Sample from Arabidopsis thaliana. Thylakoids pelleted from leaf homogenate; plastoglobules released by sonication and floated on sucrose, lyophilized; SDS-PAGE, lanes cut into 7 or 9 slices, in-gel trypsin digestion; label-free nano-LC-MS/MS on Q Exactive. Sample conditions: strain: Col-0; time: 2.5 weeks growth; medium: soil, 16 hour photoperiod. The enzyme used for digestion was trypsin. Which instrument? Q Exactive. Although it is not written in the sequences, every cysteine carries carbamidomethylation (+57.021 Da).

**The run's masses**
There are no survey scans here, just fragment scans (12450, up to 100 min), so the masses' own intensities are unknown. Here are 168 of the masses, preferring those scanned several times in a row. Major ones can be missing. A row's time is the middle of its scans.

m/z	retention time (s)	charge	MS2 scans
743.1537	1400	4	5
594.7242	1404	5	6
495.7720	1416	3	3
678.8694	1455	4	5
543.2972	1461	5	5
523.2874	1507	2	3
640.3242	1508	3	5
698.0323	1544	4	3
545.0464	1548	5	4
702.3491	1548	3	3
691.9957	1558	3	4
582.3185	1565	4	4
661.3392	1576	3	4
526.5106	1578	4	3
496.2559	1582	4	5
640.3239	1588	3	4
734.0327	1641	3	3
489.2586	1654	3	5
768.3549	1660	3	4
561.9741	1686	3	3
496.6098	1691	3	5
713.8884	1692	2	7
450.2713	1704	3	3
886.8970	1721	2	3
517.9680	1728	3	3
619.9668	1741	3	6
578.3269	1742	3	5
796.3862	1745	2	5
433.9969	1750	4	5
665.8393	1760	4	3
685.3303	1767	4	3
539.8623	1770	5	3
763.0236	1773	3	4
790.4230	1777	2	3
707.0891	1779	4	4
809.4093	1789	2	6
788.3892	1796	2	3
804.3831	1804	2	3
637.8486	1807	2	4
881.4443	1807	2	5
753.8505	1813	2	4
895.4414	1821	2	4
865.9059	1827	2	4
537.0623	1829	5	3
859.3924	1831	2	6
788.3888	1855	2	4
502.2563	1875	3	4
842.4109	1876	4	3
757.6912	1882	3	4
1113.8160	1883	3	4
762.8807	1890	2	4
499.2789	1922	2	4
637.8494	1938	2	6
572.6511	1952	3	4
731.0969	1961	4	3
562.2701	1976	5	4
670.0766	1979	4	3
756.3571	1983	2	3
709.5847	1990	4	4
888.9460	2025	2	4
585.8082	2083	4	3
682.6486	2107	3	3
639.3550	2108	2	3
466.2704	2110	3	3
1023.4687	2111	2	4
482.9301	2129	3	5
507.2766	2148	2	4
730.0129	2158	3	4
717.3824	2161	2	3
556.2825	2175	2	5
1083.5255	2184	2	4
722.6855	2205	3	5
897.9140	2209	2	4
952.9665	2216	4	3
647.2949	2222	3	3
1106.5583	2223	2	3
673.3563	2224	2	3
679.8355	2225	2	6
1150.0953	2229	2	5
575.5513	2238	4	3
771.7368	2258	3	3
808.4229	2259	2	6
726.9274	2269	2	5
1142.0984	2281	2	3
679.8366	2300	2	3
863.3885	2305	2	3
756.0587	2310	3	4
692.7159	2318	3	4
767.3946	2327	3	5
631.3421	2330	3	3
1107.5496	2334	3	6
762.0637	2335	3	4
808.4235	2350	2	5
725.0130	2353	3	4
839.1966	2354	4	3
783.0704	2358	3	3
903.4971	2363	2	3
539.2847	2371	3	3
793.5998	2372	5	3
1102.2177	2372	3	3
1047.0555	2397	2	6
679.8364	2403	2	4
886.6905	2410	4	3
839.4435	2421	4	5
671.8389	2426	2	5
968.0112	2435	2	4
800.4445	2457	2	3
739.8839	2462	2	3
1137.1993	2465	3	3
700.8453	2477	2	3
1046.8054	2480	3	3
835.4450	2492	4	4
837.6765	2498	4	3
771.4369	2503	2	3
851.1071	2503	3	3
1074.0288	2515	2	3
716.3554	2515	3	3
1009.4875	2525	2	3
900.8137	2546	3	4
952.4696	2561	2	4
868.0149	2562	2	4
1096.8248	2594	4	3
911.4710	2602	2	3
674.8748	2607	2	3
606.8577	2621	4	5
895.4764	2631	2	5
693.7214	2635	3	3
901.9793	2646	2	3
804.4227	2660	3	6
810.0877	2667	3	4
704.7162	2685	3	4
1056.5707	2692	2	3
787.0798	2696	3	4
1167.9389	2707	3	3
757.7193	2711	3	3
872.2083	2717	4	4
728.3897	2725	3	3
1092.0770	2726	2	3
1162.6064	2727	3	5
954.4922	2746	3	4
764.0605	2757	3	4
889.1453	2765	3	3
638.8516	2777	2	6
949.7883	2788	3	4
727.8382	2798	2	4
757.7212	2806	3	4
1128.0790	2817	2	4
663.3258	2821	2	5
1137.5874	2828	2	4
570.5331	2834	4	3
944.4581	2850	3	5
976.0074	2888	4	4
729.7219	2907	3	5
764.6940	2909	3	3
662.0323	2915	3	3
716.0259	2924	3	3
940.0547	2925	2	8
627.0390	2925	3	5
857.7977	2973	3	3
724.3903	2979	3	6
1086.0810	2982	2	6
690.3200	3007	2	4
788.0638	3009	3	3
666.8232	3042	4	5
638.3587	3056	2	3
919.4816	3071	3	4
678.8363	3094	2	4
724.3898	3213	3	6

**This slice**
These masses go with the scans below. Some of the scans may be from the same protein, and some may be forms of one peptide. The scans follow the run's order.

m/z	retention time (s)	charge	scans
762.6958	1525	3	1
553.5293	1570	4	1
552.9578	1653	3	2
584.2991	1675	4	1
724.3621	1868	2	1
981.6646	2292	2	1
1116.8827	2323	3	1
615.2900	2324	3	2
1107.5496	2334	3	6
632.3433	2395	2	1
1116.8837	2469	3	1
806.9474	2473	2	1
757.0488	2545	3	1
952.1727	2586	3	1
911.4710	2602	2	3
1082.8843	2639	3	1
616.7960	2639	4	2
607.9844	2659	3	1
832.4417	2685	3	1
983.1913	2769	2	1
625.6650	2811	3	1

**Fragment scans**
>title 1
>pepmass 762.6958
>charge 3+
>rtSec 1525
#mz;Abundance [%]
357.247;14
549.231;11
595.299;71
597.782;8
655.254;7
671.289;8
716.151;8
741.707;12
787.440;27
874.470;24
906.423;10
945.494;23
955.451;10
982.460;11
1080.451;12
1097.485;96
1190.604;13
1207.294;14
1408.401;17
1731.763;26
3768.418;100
Peptide matches:
  SEILHSSNNDPM[Oxidation]ASGSASQPLK (90%)
Source protein: H15 domain-containing protein (C24_LOCUS13037, A0A5S9XER3)
Matched peaks: y3 at 357.247, y8 at 787.440, y9 at 874.470, y10 at 945.494, y12++ at 595.299, b9 at 982.460, b10 at 1097.485, b11++ at 597.782, b12++ at 671.289, b10-NH3 at 1080.451

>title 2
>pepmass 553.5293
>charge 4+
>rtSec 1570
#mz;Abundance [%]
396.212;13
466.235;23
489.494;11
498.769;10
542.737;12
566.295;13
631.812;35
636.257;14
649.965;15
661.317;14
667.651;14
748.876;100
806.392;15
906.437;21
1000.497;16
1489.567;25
Peptide matches:
  IVSTAENPHMSIPETESGRR (60%)
Source protein: hypothetical protein (AT9943_LOCUS14366, A0A7G2EX51), if the peptide is right
Matched peaks: y8++ at 466.235, y10++ at 566.295, y11++ at 631.812, y13++ at 748.876

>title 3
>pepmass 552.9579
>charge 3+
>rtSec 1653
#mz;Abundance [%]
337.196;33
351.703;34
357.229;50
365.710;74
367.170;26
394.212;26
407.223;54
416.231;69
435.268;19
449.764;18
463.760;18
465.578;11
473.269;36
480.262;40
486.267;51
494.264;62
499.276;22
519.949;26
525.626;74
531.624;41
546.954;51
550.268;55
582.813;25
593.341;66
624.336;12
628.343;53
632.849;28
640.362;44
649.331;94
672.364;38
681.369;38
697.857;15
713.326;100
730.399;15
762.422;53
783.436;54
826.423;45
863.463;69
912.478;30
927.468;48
Peptide matches:
  TGHALLHTLYGQAM[Oxidation]K (99%)
Source protein: Succinate dehydrogenase [ubiquinone] flavoprotein subunit 1, mitochondrial (SDH1-1, O82663) (or a close relative)
Matched peaks: y5 at 550.268, y6 at 713.326, y7 at 826.423, y8 at 927.468, y12++ at 681.369, b4 at 367.170, b5 at 480.262, b6 at 593.341, b7 at 730.399, b7++ at 365.710, b8++ at 416.231, b11++ at 582.813, y5-CH4SO at 486.267, y6-CH4SO at 649.331, y7-CH4SO at 762.422, y8-CH4SO at 863.463, y12-H2O++ at 672.364, b8-H2O++ at 407.223, b9-H2O++ at 463.760, precursor-CH4SO+++ at 531.624, precursor-H2O+++ at 546.954

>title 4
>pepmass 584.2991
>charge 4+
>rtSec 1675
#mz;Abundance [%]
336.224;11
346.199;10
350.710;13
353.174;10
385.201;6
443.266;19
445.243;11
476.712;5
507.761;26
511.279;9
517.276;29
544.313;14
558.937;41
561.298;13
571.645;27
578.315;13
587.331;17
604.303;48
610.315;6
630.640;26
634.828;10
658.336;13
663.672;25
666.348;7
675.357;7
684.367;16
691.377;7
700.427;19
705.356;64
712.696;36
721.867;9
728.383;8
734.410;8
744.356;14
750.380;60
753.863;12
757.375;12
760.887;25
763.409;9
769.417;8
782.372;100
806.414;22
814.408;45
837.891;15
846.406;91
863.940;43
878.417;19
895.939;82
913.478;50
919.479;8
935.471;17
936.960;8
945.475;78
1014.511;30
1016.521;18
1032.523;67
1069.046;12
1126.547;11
Peptide matches:
  TPFVVVQGHRPM[Oxidation]YTTSNEVR (99%)
Source protein: Probable inactive purple acid phosphatase 2 (PAP2, Q9LMG7)
Matched peaks: y4 at 517.276, y5 at 604.303, y6 at 705.356, y6++ at 353.174, y7 at 806.414, y12++ at 753.863, y13++ at 782.372, y14++ at 846.406, y15++ at 895.939, y16++ at 945.475, y16+++ at 630.640, y17+++ at 663.672, y18+++ at 712.696, b4 at 445.243, b5 at 544.313, y12-CH4SO++ at 721.867, y14-CH4SO++ at 814.408, y14-NH3++ at 837.891, y15-CH4SO++ at 863.940, y16-CH4SO++ at 913.478, y16-NH3++ at 936.960, int PFVV at 443.266

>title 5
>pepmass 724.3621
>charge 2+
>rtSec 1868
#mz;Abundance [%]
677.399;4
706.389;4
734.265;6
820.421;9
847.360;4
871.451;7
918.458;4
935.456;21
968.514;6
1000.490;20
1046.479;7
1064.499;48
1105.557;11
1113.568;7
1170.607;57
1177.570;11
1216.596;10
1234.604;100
Peptide matches:
  NVGIEDNM[Oxidation]DLIAK (99%)
Source protein: Large ribosomal subunit protein mL102 (rPPR5) (At2g37230, Q9ZUU3)
Matched peaks: y6 at 706.389, y7 at 820.421, y8 at 935.456, y9 at 1064.499, y10 at 1177.570, y11 at 1234.604, y8-CH4SO at 871.451, y9-H2O at 1046.479, y11-CH4SO at 1170.607, y11-H2O at 1216.596

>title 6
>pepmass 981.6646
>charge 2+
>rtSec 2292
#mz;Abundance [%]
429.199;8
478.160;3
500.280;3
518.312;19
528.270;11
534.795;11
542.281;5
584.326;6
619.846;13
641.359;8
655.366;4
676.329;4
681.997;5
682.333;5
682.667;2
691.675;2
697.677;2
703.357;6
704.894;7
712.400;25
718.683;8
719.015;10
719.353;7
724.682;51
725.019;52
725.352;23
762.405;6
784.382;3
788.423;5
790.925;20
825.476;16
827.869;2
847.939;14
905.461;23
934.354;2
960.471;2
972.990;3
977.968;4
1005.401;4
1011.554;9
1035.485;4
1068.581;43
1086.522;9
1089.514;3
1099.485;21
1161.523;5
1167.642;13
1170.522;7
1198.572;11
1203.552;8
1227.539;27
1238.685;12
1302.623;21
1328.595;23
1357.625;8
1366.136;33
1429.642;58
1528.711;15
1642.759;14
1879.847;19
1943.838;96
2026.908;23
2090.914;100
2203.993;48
Peptide matches: not identified

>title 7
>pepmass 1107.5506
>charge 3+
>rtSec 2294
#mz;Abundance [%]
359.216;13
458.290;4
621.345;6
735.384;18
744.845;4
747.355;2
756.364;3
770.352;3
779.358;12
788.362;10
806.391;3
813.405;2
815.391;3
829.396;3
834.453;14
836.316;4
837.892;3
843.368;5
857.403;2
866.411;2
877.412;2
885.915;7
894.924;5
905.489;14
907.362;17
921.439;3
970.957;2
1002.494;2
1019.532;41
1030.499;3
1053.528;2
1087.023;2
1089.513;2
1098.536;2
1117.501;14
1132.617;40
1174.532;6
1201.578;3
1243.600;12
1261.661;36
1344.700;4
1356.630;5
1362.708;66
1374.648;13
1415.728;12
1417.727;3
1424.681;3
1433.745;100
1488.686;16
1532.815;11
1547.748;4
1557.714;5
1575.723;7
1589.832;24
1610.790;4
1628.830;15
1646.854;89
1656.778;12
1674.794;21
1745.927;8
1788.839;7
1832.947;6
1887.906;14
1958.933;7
Peptide matches:
  SAEYM[Oxidation]THAPLGSLNSVGGVATEINAVNYVSPR (99%)
Source protein: Photosystem II CP43 reaction center protein (psbC, P56778)
Matched peaks: y5 at 621.345, y6 at 735.384, y7 at 834.453, y8 at 905.489, y9 at 1019.532, y10 at 1132.617, y11 at 1261.661, y12 at 1362.708, y13 at 1433.745, y14 at 1532.815, y15 at 1589.832, y16 at 1646.854, y17 at 1745.927, y18 at 1832.947, b7 at 836.316, b8 at 907.362, b10 at 1117.501, b11 at 1174.532, b13 at 1374.648, b14 at 1488.686, b14++ at 744.845, b15 at 1575.723, b15++ at 788.362, b16 at 1674.794, b16++ at 837.892, b17++ at 866.411, b18 at 1788.839, b18++ at 894.924, b19 at 1887.906, b20 at 1958.933, b21++ at 1030.499, y9-NH3 at 1002.494, y12-H2O at 1344.700, y13-H2O at 1415.728, y16-H2O at 1628.830, b8-CH4SO at 843.368, b13-H2O at 1356.630, b14-CH4SO at 1424.681, b15-H2O at 1557.714, b15-H2O++ at 779.358, b16-CH4SO at 1610.790, b16-H2O at 1656.778, b16-NH3++ at 829.396, b17-H2O++ at 857.403, b18-H2O++ at 885.915, b20-H2O++ at 970.957, a10 at 1089.513

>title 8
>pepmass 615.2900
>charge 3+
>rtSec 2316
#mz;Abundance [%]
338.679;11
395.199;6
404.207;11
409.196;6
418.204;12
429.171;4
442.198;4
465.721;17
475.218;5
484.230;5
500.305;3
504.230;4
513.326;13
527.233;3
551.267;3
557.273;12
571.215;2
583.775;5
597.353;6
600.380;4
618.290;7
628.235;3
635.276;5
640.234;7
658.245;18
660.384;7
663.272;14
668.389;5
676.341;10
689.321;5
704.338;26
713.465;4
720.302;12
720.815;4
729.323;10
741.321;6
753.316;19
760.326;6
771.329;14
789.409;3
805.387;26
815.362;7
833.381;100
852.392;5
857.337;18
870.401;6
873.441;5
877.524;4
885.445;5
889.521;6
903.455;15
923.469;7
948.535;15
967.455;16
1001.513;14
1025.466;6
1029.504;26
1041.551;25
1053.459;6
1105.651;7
Peptide matches:
  GIDRDFEPVLSM[Oxidation]TPLN with an aluminium ion in place of three protons (+23.958 Da); the site is not settled (35%)
Source protein: Photosystem II CP43 reaction center protein (psbC, P56778), if the peptide is right
Matched peaks: b5 at 557.273, b6 at 704.338, b7 at 857.337, b7++ at 429.171, b9 at 1053.459, b9++ at 527.233, b10++ at 583.775, y8-NH3 at 873.441, b11-H2O++ at 618.290, a6 at 676.341, a9 at 1025.466

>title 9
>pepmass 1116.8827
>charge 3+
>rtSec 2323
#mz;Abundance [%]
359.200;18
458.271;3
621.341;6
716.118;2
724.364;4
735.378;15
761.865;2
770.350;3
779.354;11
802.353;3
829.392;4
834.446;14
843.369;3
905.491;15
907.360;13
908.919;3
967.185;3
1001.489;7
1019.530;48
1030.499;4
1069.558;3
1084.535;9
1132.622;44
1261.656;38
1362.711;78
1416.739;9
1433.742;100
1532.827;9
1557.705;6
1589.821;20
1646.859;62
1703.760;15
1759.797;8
Peptide matches:
  SAEYM[Oxidation]THAPLGS[Formyl]LNSVGGVATEINAVNYVSPR (40%)
  SAEYM[Oxidation]THAPLGSLNS[Formyl]VGGVATEINAVNYVSPR (40%)
Positional isomers that this scan does not fully resolve.
Source protein: Photosystem II CP43 reaction center protein (psbC, P56778), if the peptide is right
Matched peaks for the first candidate: y3 at 359.200, y4 at 458.271, y5 at 621.341, y6 at 735.378, y7 at 834.446, y8 at 905.491, y9 at 1019.530, y10 at 1132.622, y11 at 1261.656, y12 at 1362.711, y13 at 1433.742, y14 at 1532.827, y15 at 1589.821, y16 at 1646.859, b8 at 907.360, b15++ at 802.353, b17 at 1759.797, b18++ at 908.919, y13-NH3 at 1416.739, b16-NH3++ at 843.369

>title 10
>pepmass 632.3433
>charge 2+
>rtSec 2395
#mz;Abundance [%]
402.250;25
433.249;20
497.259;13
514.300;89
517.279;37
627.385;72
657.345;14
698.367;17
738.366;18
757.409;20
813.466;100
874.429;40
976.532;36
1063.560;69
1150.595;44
Peptide matches:
  LSSYWLPELR (99%)
Source protein: hypothetical protein (AT9943_LOCUS14366, A0A7G2EX51)
Matched peaks: y4 at 514.300, y5 at 627.385, y6 at 813.466, y7 at 976.532, y8 at 1063.560, y9 at 1150.595

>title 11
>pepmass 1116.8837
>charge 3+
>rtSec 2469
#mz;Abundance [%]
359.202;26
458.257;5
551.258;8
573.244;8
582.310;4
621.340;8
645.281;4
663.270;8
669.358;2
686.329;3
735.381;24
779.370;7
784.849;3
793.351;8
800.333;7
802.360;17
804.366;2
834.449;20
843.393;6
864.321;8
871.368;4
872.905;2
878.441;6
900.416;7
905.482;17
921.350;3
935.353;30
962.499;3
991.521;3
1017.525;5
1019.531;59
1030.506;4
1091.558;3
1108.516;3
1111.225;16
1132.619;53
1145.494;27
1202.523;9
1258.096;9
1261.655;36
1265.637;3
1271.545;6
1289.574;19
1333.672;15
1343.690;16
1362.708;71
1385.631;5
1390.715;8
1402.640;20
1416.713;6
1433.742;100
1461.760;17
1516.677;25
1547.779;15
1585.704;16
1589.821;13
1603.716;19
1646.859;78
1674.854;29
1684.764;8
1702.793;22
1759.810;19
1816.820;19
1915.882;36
Compared with scan 7, this peptide measures about 28.00 Da heavier. Shared peaks include that scan's y8, y9, y10, y11, y12, y13, y15 and y16. Shifted by that mass: scan 7's b7 to 864.321, b8 to 935.353, b10 to 1145.494, b11 to 1202.523, b13 to 1402.640.
Peptide matches:
  S[Formyl]AEYM[Oxidation]THAPLGSLNSVGGVATEINAVNYVSPR (50%)
  SAEYM[Oxidation]T[Formyl]HAPLGSLNSVGGVATEINAVNYVSPR (30%)
Positional isomers that this scan does not fully resolve.
Source protein: Photosystem II CP43 reaction center protein (psbC, P56778), if the peptide is right
Matched peaks for the first candidate: y3 at 359.202, y5 at 621.340, y6 at 735.381, y7 at 834.449, y8 at 905.482, y9 at 1019.531, y10 at 1132.619, y11 at 1261.655, y12 at 1362.708, y13 at 1433.742, y15 at 1589.821, y16 at 1646.859, b7 at 864.321, b8 at 935.353, b10 at 1145.494, b10++ at 573.244, b11 at 1202.523, b12++ at 645.281, b13 at 1402.640, b14 at 1516.677, b15 at 1603.716, b15++ at 802.360, b16 at 1702.793, b17 at 1759.810, b18 at 1816.820, b19 at 1915.882, b25++ at 1258.096, y13-NH3 at 1416.713, b12-H2O at 1271.545, b15-H2O at 1585.704, b15-H2O++ at 793.351, b16-H2O at 1684.764, b16-NH3++ at 843.393, b18-NH3++ at 900.416

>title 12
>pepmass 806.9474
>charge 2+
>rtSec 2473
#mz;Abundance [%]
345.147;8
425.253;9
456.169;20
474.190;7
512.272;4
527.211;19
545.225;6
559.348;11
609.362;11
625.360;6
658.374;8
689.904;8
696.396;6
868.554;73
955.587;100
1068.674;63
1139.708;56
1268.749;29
Peptide matches:
  ESQEALSPLVDLALK (90%)
Source protein: phosphoglucomutase (alpha-D-glucose-1,6-bisphosphate-dependent) (AT9943_LOCUS2029, A0A7G2DSK9)
Matched peaks: y5 at 559.348, y8 at 868.554, y9 at 955.587, y10 at 1068.674, y11 at 1139.708, y12 at 1268.749, b3 at 345.147, b4 at 474.190, b5 at 545.225, y13-H2O++ at 689.904, b4-H2O at 456.169, b5-H2O at 527.211, int PLVDLA at 609.362

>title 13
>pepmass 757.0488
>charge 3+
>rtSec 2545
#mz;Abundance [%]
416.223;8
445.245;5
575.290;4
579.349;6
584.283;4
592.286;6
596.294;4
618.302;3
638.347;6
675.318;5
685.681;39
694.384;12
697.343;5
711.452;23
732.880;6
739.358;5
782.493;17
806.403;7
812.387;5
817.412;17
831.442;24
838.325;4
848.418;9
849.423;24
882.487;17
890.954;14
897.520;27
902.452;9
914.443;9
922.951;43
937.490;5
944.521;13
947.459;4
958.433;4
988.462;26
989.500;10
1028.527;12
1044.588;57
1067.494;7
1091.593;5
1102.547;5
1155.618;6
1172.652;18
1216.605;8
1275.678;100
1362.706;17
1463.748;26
Peptide matches:
  DVPIFSM[Oxidation]TSPSFLHDFAITK (99%)
Source protein: Probable carotenoid cleavage dioxygenase 4, chloroplastic (CCD4, O49675)
Matched peaks: y5 at 579.349, y6 at 694.384, y7 at 831.442, y7++ at 416.223, y8 at 944.521, y9 at 1091.593, y11 at 1275.678, y11++ at 638.347, y12 at 1362.706, y13 at 1463.748, y15++ at 849.423, y16++ at 922.951, y18+++ at 685.681, y15-CH4SO++ at 817.412, y16-CH4SO++ at 890.954, y16-NH3++ at 914.443, int PIFS at 445.245, int PIFSM[Oxidation] at 592.286

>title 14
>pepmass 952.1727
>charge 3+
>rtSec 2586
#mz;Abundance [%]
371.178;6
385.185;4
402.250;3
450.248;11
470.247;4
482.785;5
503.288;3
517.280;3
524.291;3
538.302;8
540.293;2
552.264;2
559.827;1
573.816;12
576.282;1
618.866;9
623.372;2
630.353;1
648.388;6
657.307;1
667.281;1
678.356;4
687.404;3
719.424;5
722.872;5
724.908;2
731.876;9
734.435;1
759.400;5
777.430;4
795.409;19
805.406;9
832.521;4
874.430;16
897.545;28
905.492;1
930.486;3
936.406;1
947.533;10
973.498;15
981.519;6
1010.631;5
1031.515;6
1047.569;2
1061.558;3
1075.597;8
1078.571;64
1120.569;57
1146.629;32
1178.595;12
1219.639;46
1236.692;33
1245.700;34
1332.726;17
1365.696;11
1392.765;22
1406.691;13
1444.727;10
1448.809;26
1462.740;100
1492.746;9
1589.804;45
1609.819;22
Peptide matches:
  VLQGHIALDQAVFPEGTPGFVLDGFAR (99%)
Source protein: Aminopeptidase P2 (APP2, Q8RY11)
Matched peaks: y4 at 450.248, y6 at 678.356, y7 at 777.430, y9 at 981.519, y10 at 1078.571, y13 at 1365.696, y14 at 1462.740, y14++ at 731.876, y15 at 1609.819, y15++ at 805.406, b6 at 648.388, b7 at 719.424, b9 at 947.533, b10 at 1075.597, b10++ at 538.302, b11 at 1146.629, b11++ at 573.816, b12 at 1245.700, b13 at 1392.765, y10-NH3 at 1061.558, y14-H2O at 1444.727, y14-H2O++ at 722.872
Looks chimeric with: ENAPCIVFVDEIDAVGR (2+), giving y4 at 402.250, y7 at 759.400, y8 at 874.430, y9 at 973.498, y10 at 1120.569, y11 at 1219.639, y12 at 1332.726, y13 at 1492.746, y14 at 1589.804

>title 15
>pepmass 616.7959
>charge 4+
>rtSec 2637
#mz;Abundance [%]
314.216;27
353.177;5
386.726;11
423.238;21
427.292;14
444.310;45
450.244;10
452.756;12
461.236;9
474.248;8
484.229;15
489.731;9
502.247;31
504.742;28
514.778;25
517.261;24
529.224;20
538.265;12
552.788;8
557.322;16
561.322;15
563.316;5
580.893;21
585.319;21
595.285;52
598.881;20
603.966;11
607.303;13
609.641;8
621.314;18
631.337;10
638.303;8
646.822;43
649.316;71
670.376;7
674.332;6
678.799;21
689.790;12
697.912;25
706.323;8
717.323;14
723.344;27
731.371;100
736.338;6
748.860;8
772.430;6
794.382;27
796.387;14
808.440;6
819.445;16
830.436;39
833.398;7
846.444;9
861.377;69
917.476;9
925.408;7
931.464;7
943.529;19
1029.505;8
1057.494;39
Peptide matches: unknown

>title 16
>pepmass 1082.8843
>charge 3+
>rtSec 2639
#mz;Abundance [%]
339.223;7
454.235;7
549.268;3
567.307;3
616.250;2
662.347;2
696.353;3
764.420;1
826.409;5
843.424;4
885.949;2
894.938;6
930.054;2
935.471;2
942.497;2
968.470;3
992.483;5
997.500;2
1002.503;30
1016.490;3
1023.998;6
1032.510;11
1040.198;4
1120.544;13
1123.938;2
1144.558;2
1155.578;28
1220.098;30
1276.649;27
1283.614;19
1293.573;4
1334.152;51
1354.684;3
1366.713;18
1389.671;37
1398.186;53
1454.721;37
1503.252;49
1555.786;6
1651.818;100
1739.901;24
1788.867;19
Peptide matches:
  AGLPLQDLEFVQFHPTGIYGAGCLITEGSR (99%)
Source protein: Succinate dehydrogenase [ubiquinone] flavoprotein subunit 1, mitochondrial (SDH1-1, O82663)
Matched peaks: y5 at 549.268, y6 at 662.347, y8 at 935.471, y9 at 992.483, y11 at 1120.544, y12 at 1283.614, y16 at 1651.818, y16++ at 826.409, y17 at 1788.867, y17++ at 894.938, y18++ at 968.470, y19++ at 1032.510, y21++ at 1155.578, y22++ at 1220.098, y23++ at 1276.649, y24++ at 1334.152, y25++ at 1398.186, y26++ at 1454.721, y27++ at 1503.252, y27+++ at 1002.503, y28+++ at 1040.198, y17-H2O++ at 885.949, y19-NH3++ at 1023.998, y25-NH3++ at 1389.671, int PLQD at 454.235

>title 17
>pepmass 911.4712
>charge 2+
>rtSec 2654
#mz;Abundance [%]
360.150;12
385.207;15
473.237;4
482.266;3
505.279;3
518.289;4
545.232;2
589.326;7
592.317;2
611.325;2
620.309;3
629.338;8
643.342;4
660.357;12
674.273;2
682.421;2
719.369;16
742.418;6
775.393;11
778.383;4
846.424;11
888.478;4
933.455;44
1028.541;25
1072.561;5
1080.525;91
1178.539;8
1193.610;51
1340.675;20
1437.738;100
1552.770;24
Peptide matches:
  VGIDPFLFSADAAEELK (99%)
Source protein: Aminopeptidase P2 (APP2, Q8RY11)
Matched peaks: y4 at 518.289, y5 at 589.326, y6 at 660.357, y7 at 775.393, y8 at 846.424, y9 at 933.455, y10 at 1080.525, y11 at 1193.610, y12 at 1340.675, y13 at 1437.738, y13++ at 719.369, y14 at 1552.770, b4 at 385.207, b5 at 482.266, b6 at 629.338, b7 at 742.418, y6-NH3 at 643.342, b6-H2O at 611.325, int PFLFS at 592.317

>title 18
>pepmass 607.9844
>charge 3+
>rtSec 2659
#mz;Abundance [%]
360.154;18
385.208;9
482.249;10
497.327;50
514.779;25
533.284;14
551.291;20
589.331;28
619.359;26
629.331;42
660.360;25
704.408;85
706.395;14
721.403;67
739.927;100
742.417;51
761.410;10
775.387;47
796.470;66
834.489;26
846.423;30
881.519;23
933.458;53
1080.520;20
The same neutral mass as scan 17, in a different charge state and at about the same time. The peaks in common include scan 17's b4, b6, b7, y6, y7, y8, y9 and y10.
Peptide matches:
  VGIDPFLFSADAAEELK (90%)
Source protein: Aminopeptidase P2 (APP2, Q8RY11)
Matched peaks: y6 at 660.360, y7 at 775.387, y8 at 846.423, y9 at 933.458, y10 at 1080.520, b4 at 385.208, b6 at 629.331, b7 at 742.417, int DPF at 360.154

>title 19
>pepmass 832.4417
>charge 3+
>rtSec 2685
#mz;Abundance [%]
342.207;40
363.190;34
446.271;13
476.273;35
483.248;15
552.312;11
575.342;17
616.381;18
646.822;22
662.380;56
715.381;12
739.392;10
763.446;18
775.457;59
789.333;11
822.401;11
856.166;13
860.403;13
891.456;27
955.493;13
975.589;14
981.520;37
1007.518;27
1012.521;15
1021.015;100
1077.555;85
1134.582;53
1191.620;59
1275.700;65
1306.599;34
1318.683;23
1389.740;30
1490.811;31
Peptide matches:
  IDLLNQNGHTADLDSLLSVLSEK (99%)
Source protein: Large ribosomal subunit protein mL102 (rPPR5) (At2g37230, Q9ZUU3)
Matched peaks: y3 at 363.190, y4 at 476.273, y5 at 575.342, y6 at 662.380, y7 at 775.457, y9 at 975.589, y13 at 1389.740, y14 at 1490.811, y19++ at 1021.015, y20++ at 1077.555, y22++ at 1191.620, b3 at 342.207, b12++ at 646.822, y17-NH3++ at 891.456, y18-NH3++ at 955.493, y19-NH3++ at 1012.521, b5-NH3 at 552.312
Looks chimeric with: VPNQLYLTM[Oxidation]DDLADEFGIGTLR (3+), giving y6 at 616.381, b6 at 715.381, y7 at 763.446, y9 at 1007.518

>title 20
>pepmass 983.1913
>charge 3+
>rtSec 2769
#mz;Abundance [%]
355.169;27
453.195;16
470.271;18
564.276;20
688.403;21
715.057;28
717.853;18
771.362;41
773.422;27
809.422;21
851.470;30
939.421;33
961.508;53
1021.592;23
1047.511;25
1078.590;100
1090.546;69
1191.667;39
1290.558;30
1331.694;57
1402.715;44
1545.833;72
Peptide matches:
  LLEPVYM[Oxidation]VEIQAPEGALGGIYSVLNQK (90%)
Source protein: Elongation factor 2 (LOS1, Q9ASR1)
Matched peaks: y6 at 688.403, y7 at 851.470, y10 at 1078.590, y11 at 1191.667, y15 at 1545.833, y15++ at 773.422, b8 at 961.508, b9 at 1090.546, b11 at 1331.694, b12 at 1402.715

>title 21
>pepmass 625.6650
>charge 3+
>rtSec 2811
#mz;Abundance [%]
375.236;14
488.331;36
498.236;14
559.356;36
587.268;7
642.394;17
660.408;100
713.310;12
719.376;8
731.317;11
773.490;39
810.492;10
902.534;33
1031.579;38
Peptide matches:
  ESVAESGALEEITALLSR (90%)
Source protein: phosphoglucomutase (alpha-D-glucose-1,6-bisphosphate-dependent) (AT9943_LOCUS2029, A0A7G2DSK9)
Matched peaks: y3 at 375.236, y5 at 559.356, y6 at 660.408, y7 at 773.490, y8 at 902.534, y9 at 1031.579, b8 at 731.317, y6-H2O at 642.394, b8-H2O at 713.310

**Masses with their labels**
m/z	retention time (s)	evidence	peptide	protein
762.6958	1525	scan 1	SEILHSSNNDPM[Oxidation]ASGSASQPLK	H15 domain-containing protein (A0A5S9XER3)
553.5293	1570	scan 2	IVSTAENPHMSIPETESGRR (uncertain)	hypothetical protein (A0A7G2EX51), if the peptide is right
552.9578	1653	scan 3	TGHALLHTLYGQAM[Oxidation]K	SDH1-1 (or a close relative)
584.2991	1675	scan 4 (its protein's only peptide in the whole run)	TPFVVVQGHRPM[Oxidation]YTTSNEVR	PAP2 (rests on one peptide)
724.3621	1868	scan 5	NVGIEDNM[Oxidation]DLIAK	At2g37230
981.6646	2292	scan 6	unlabelled	-
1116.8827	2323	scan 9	SAEYM[Oxidation]THAPLGS[Formyl]LNSVGGVATEINAVNYVSPR (only a guess)	psbC, if the peptide is right
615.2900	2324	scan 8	GIDRDFEPVLSM[Oxidation]TPLN with an aluminium ion in place of three protons (+23.958 Da) (unlocalised) (only a guess)	psbC, if the peptide is right
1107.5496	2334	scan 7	SAEYM[Oxidation]THAPLGSLNSVGGVATEINAVNYVSPR	psbC
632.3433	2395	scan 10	LSSYWLPELR	hypothetical protein (A0A7G2EX51)
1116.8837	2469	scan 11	S[Formyl]AEYM[Oxidation]THAPLGSLNSVGGVATEINAVNYVSPR (uncertain)	psbC, if the peptide is right
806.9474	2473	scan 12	ESQEALSPLVDLALK	phosphoglucomutase (alpha-D-glucose-1,6-bisphosphate-dependent) (A0A7G2DSK9)
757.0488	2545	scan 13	DVPIFSM[Oxidation]TSPSFLHDFAITK	CCD4
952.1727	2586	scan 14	VLQGHIALDQAVFPEGTPGFVLDGFAR	APP2
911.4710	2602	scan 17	VGIDPFLFSADAAEELK	APP2
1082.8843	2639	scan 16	AGLPLQDLEFVQFHPTGIYGAGCLITEGSR	SDH1-1
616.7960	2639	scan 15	unlabelled	-
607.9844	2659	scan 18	VGIDPFLFSADAAEELK	APP2
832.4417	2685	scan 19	IDLLNQNGHTADLDSLLSVLSEK	At2g37230
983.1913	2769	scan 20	LLEPVYM[Oxidation]VEIQAPEGALGGIYSVLNQK	LOS1
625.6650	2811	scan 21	ESVAESGALEEITALLSR	phosphoglucomutase (alpha-D-glucose-1,6-bisphosphate-dependent) (A0A7G2DSK9)

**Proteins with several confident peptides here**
- Scans 3 and 16: 2 peptides of Succinate dehydrogenase [ubiquinone] flavoprotein subunit 1, mitochondrial (SDH1-1, O82663). These scans cover residues 184-198 and 272-301 of its 634 residues. 1 of the peptides could also come from a close relative.
- Scans 5 and 19: 2 peptides of Large ribosomal subunit protein mL102 (rPPR5) (At2g37230, Q9ZUU3). These scans cover residues 608-620 and 638-660 of its 757 residues.
- Scans 12 and 21: 2 peptides of phosphoglucomutase (alpha-D-glucose-1,6-bisphosphate-dependent) (AT9943_LOCUS2029, A0A7G2DSK9). These scans cover residues 182-199 and 1402-1416 of its 1433 residues.
- Scans 14, 17 and 18: 2 peptides of Aminopeptidase P2 (APP2, Q8RY11). These scans cover residues 187-203 and 538-564 of its 710 residues.